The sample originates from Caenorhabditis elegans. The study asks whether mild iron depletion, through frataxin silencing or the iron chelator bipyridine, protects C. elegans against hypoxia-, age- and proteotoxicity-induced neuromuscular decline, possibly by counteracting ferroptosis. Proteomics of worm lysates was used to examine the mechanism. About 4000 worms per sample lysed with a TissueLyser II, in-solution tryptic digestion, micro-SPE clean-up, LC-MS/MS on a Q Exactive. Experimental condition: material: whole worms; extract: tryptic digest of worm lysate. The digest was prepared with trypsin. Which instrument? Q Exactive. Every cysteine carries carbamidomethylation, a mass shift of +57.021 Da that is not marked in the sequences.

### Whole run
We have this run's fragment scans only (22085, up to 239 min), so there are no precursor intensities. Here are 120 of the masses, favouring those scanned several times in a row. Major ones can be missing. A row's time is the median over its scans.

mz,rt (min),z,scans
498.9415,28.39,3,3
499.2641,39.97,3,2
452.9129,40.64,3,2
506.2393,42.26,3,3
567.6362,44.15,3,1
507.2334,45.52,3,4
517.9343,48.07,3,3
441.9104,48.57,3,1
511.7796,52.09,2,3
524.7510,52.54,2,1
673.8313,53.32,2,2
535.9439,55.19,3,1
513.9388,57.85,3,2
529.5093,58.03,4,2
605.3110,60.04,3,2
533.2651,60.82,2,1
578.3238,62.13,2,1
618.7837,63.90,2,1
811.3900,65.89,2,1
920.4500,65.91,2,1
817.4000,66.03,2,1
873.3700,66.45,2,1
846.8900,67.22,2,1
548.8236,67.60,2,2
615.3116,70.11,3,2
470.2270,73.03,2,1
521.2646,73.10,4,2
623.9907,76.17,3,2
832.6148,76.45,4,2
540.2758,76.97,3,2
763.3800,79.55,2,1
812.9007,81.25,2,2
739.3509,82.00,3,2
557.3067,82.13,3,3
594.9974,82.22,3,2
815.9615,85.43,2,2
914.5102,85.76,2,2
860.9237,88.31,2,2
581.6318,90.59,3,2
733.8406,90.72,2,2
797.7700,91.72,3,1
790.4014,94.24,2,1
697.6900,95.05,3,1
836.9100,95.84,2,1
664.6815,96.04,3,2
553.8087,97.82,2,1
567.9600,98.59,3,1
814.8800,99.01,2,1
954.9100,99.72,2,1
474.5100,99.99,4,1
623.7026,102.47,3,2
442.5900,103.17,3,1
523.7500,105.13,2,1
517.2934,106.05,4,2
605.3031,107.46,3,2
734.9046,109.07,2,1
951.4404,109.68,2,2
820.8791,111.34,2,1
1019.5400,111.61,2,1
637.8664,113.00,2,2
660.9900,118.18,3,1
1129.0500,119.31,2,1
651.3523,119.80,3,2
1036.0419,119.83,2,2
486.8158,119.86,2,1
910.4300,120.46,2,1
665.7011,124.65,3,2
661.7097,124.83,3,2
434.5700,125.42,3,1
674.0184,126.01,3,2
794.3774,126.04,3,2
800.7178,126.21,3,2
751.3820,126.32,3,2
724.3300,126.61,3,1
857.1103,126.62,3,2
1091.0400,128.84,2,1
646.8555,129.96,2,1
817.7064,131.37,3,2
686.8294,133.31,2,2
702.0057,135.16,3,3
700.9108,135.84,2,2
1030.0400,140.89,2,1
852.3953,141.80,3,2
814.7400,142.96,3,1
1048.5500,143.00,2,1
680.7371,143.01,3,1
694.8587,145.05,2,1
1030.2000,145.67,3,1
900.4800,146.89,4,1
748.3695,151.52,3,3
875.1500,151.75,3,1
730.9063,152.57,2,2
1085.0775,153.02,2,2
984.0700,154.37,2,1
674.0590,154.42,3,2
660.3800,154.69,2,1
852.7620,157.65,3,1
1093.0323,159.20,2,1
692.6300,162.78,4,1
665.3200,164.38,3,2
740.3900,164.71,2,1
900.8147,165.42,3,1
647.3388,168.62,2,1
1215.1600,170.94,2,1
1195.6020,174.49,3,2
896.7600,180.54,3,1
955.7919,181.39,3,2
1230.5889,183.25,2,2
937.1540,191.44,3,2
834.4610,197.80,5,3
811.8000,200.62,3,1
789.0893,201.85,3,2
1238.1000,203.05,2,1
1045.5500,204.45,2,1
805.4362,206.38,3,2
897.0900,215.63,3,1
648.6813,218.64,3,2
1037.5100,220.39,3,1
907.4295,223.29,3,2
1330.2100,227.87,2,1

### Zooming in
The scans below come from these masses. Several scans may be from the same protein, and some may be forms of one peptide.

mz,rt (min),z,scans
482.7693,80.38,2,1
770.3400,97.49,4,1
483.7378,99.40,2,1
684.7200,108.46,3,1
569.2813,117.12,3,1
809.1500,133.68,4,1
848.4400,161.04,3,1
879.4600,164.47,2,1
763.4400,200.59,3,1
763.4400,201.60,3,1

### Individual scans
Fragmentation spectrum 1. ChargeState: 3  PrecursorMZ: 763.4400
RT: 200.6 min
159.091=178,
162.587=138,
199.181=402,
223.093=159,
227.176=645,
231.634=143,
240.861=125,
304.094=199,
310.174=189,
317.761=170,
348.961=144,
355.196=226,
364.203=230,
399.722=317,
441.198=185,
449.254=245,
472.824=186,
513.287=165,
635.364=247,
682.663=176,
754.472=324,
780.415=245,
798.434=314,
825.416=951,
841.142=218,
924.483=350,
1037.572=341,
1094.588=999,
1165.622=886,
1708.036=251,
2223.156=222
Top candidate: IIPAIATTTAAVAGLVCIELYK
Reliability: strong, 90%
Alternative assignments: none close
Protein: E1 ubiquitin-activating enzyme (uba-1, Q27481)
Labelled peaks:
199.181 → a2
227.176 → b2
310.174 → y2
825.416 → y6
924.483 → y7
1037.572 → y8
1094.588 → y9
1165.622 → y10

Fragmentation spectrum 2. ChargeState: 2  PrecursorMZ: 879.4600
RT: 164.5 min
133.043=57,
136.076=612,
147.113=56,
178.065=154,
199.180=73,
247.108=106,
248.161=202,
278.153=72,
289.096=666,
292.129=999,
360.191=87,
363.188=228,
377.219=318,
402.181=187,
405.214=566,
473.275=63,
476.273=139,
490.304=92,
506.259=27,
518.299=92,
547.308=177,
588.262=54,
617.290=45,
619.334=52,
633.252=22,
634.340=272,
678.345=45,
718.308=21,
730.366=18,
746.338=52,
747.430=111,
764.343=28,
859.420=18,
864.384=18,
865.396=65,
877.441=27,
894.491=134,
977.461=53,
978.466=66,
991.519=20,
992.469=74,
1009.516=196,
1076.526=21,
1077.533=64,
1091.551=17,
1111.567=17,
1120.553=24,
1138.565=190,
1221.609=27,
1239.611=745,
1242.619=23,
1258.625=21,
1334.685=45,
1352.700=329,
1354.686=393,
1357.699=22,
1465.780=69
Top candidate: GAYLITEDFLSAIDTK via the M+1 peak
Reliability: strong, 90%
Alternative assignments: none close
Protein: Isocitrate dehydrogenase [NADP] (idh-2, O17643)
Labelled peaks:
136.076 → immonium Y
147.113 → y1
248.161 → y2
292.129 → b3
363.188 → y3
377.219 → a4
405.214 → b4
476.273 → y4
490.304 → a5
518.299 → b5
547.308 → y5
634.340 → y6
747.430 → y7
894.491 → y8
991.519 → y9-H2O
992.469 → b9-H2O
1009.516 → y9
1120.553 → y10-H2O
1138.565 → y10
1221.609 → y11-H2O
1239.611 → y11
1334.685 → y12-H2O
1352.700 → y12
1465.780 → y13

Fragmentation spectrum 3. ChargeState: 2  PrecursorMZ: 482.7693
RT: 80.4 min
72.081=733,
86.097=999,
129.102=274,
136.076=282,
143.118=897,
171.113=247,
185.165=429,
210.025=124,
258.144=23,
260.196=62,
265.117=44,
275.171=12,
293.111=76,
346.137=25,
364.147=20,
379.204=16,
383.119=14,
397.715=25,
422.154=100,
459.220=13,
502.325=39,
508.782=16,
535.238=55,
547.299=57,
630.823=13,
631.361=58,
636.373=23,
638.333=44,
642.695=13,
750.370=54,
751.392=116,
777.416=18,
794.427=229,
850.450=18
Top candidate: AVYEELLK
Reliability: very strong, 99%
Alternative assignments: none close
Protein: E1 ubiquitin-activating enzyme (uba-1, Q27481)
Labelled peaks:
72.081 → immonium V
86.097 → immonium L/I
129.102 → y1-H2O
136.076 → immonium Y
143.118 → a2
171.113 → b2
260.196 → y2
265.117 → int(YE-CO)
293.111 → int(YE)
397.715 → y6++
422.154 → int(YEE)
502.325 → y4
535.238 → int(YEEL)
631.361 → y5
777.416 → y6-NH3
794.427 → y6

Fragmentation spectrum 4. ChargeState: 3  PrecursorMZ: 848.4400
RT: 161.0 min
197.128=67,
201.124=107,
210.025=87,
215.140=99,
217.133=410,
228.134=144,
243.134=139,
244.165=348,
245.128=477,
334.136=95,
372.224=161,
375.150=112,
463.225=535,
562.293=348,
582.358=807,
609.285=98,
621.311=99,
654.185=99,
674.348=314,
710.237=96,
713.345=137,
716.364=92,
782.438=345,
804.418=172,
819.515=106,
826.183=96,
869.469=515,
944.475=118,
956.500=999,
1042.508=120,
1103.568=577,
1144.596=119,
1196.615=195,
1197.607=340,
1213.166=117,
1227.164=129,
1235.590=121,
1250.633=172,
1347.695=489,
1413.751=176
Top candidate: FKNTFLNLSMPFFSSAEPIGAPK
Reliability: strong, 90%
Alternative assignments: none close
Protein: E1 ubiquitin-activating enzyme (uba-1, Q27481)
Labelled peaks:
201.124 → int(LS)
217.133 → int(PF-CO)
228.134 → int(LN)
244.165 → y2
245.128 → int(PF)
372.224 → y4
375.150 → int(SSAE)
582.358 → y6
674.348 → y13++
782.438 → y8
869.469 → y9
944.475 → y18-H2O++
956.500 → y10
1103.568 → y11
1196.615 → b10
1250.633 → y12
1347.695 → y13

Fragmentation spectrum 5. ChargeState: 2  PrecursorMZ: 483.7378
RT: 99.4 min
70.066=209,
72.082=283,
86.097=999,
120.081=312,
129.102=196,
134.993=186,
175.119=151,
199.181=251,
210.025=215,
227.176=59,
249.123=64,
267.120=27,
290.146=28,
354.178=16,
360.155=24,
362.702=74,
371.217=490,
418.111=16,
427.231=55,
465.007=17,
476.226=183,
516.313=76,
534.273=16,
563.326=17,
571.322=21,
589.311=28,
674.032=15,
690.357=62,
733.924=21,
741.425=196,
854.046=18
Top candidate: EFTLWDR
Reliability: very strong, 99%
Alternative assignments: none close
Protein: E1 ubiquitin-activating enzyme (uba-1, Q27481)
Labelled peaks:
86.097 → immonium L/I
120.081 → immonium F
175.119 → y1
249.123 → a2
290.146 → y2
360.155 → b3-H2O
476.226 → y3
589.311 → y4
690.357 → y5

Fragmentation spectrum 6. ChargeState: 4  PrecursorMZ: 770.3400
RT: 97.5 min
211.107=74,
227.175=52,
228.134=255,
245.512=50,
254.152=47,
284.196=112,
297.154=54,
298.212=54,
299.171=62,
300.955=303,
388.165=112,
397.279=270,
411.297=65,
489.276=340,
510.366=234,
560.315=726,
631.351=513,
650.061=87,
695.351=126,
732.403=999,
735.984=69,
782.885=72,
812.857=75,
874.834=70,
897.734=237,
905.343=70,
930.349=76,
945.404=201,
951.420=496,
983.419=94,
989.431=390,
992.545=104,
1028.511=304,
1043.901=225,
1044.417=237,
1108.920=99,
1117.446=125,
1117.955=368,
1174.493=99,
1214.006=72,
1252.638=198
Top candidate: LNCVDFEKDDDSNHHMEFITAASNLR
Reliability: strong, 90%
Alternative assignments: none close
Protein: E1 ubiquitin-activating enzyme (uba-1, Q27481)
Labelled peaks:
211.107 → b2-NH3
228.134 → b2
388.165 → b3
489.276 → y4
560.315 → y5
631.351 → y6
695.351 → y12++
732.403 → y7
897.734 → y23+++
905.343 → b15-NH3++
989.431 → b8-NH3
992.545 → y9
1043.901 → b17++
1108.920 → b18-NH3++
1117.446 → b18++
1252.638 → y11

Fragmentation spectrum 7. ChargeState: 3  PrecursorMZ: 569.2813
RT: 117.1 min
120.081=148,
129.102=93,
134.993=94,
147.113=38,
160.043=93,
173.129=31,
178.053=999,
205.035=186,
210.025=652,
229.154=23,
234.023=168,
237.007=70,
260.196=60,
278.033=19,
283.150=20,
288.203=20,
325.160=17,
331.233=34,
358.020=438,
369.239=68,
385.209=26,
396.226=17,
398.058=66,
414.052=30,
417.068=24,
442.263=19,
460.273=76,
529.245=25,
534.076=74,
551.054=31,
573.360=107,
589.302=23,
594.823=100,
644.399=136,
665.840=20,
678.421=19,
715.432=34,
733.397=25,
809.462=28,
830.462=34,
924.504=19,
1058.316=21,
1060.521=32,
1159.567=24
Top candidate: GASSMIVDDDAAIEALK
Reliability: strong, 90%
Alternative assignments: none close
Protein: E1 ubiquitin-activating enzyme (uba-1, Q27481)
Labelled peaks:
129.102 → y1-H2O
147.113 → y1
260.196 → y2
331.233 → y3
442.263 → y4-H2O
460.273 → y4
529.245 → b6-H2O
573.360 → y5
644.399 → y6
715.432 → y7
830.462 → y8
1060.521 → y10
1159.567 → y11

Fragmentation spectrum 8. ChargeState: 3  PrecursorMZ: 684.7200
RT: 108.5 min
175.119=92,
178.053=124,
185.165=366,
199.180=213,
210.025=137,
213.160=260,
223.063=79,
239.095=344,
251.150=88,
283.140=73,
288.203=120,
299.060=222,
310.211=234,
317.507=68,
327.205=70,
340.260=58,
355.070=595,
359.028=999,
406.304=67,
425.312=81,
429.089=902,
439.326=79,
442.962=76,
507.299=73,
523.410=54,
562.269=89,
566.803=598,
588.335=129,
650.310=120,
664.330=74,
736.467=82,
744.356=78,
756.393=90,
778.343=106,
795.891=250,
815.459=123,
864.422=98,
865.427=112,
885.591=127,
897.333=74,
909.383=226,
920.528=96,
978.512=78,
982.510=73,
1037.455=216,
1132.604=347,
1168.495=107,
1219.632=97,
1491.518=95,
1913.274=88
Top candidate: VLKLPNAPSPGYNIEQLAK
Reliability: strong, 90%
Alternative assignments: none close
Protein: N(6)-L-threonylcarbamoyladenine synthase (CELE_Y71H2AM.1, Q9BL28)
Labelled peaks:
185.165 → a2
213.160 → b2
283.140 → int(PNA)
566.803 → y10++
588.335 → y5
736.467 → b7
815.459 → y7
978.512 → y8
1132.604 → y10
1219.632 → y11
Probable second peptide in the scan: VLLHPLVIMQMSEHYSR, 3+, precursor 685.03. Ions: y1 175.119, y4 562.269, y6 778.343, b8 885.591, y7 909.383, y9 1168.495

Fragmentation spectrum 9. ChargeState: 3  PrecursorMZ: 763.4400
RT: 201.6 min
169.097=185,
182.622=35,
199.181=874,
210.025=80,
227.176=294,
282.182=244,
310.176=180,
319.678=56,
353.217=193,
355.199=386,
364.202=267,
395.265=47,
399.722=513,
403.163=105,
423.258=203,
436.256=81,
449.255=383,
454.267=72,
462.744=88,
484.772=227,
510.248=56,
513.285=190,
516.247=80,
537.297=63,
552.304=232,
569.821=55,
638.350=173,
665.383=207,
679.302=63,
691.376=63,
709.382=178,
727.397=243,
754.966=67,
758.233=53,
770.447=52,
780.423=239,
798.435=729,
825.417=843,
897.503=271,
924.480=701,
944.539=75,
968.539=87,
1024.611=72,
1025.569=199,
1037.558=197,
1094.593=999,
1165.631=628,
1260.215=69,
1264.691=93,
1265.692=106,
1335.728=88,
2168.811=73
Same precursor as scan 1. Shared peaks include that scan's b2, y2, y6, y7, y8, y9 and y10.
Top candidate: IIPAIATTTAAVAGLVCIELYK
Reliability: very strong, 99%
Alternative assignments: none close
Protein: E1 ubiquitin-activating enzyme (uba-1, Q27481)
Labelled peaks:
169.097 → int(PA)
199.181 → a2
227.176 → b2
282.182 → int(IPA)
310.176 → y2
353.217 → int(PAIA)
395.265 → b4
403.163 → int(CIE)
423.258 → y3
454.267 → int(PAIAT)
462.744 → y7++
516.247 → int(CIEL)
552.304 → y4
665.383 → y5
825.417 → y6
924.480 → y7
1024.611 → b11
1037.558 → y8
1094.593 → y9
1165.631 → y10
1264.691 → y11
1265.692 → y11 isotope
1335.728 → y12

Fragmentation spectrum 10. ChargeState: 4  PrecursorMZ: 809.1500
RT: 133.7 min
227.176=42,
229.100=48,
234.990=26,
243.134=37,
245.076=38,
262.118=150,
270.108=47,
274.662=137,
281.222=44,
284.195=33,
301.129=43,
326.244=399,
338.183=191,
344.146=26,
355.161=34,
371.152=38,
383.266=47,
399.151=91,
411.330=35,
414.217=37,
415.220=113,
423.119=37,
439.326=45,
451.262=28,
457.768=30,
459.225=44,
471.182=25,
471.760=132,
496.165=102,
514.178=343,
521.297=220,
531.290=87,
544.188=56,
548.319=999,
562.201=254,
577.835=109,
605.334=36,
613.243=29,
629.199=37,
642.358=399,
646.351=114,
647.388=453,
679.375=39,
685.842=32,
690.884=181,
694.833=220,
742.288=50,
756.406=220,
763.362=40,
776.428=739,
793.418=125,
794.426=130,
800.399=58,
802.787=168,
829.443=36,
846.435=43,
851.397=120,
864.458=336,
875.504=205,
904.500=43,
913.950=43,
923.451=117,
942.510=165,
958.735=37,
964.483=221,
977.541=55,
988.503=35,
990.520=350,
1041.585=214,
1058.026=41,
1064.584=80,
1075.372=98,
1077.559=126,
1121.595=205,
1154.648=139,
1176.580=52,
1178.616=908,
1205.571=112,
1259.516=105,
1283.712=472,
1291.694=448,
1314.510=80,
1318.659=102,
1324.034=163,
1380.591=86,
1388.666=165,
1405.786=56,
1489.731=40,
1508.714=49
Top candidate: SLHPSVHALVLEPMMSDPDGEDVEVPYIR via the M+1 peak
Reliability: very strong, 99%
Alternative assignments: none close
Protein: E1 ubiquitin-activating enzyme (uba-1, Q27481)
Labelled peaks:
229.100 → int(PM)
243.134 → int(LE)
245.076 → int(ED)
270.108 → int(PDG)
274.662 → y4++
284.195 → int(ALV)
326.244 → int(LVL)
338.183 → b3
344.146 → int(EDV)
399.151 → int(PDGE)
415.220 → b8++
451.262 → y3
471.760 → b9++
514.178 → int(PDGED)
521.297 → b10++
531.290 → y4-NH3
548.319 → y4
562.201 → int(PMMSD)
577.835 → b11++
613.243 → int(PDGEDV)
642.358 → b12++
647.388 → y5
685.842 → y12-H2O++
690.884 → b13++
694.833 → y12++
756.406 → b14++
776.428 → y6
829.443 → b8
875.504 → y7
913.950 → b17-H2O++
942.510 → b9
990.520 → y8
1041.585 → b10
1154.648 → b11
1176.580 → y10
1283.712 → b12
1388.666 → y12

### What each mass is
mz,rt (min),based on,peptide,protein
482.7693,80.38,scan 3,AVYEELLK,uba-1
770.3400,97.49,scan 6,LNCVDFEKDDDSNHHMEFITAASNLR,uba-1
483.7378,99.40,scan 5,EFTLWDR,uba-1
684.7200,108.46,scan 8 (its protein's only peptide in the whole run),VLKLPNAPSPGYNIEQLAK,N(6)-L-threonylcarbamoyladenine synthase (Q9BL28) (rests on one peptide)
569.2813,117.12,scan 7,GASSMIVDDDAAIEALK,uba-1
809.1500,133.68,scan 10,SLHPSVHALVLEPMMSDPDGEDVEVPYIR via the M+1 peak,uba-1
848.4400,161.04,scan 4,FKNTFLNLSMPFFSSAEPIGAPK,uba-1
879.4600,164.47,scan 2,GAYLITEDFLSAIDTK via the M+1 peak,idh-2
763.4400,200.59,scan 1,IIPAIATTTAAVAGLVCIELYK,uba-1
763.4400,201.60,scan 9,IIPAIATTTAAVAGLVCIELYK,uba-1

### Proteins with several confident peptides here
- Scans 1, 3, 4, 5, 6, 7, 9 and 10: 7 peptides of E1 ubiquitin-activating enzyme (uba-1, Q27481). These scans cover residues 871-887, 901-926, 947-968, 983-1005, 1012-1018, 1073-1080 and 1082-1110 of its 1113 residues.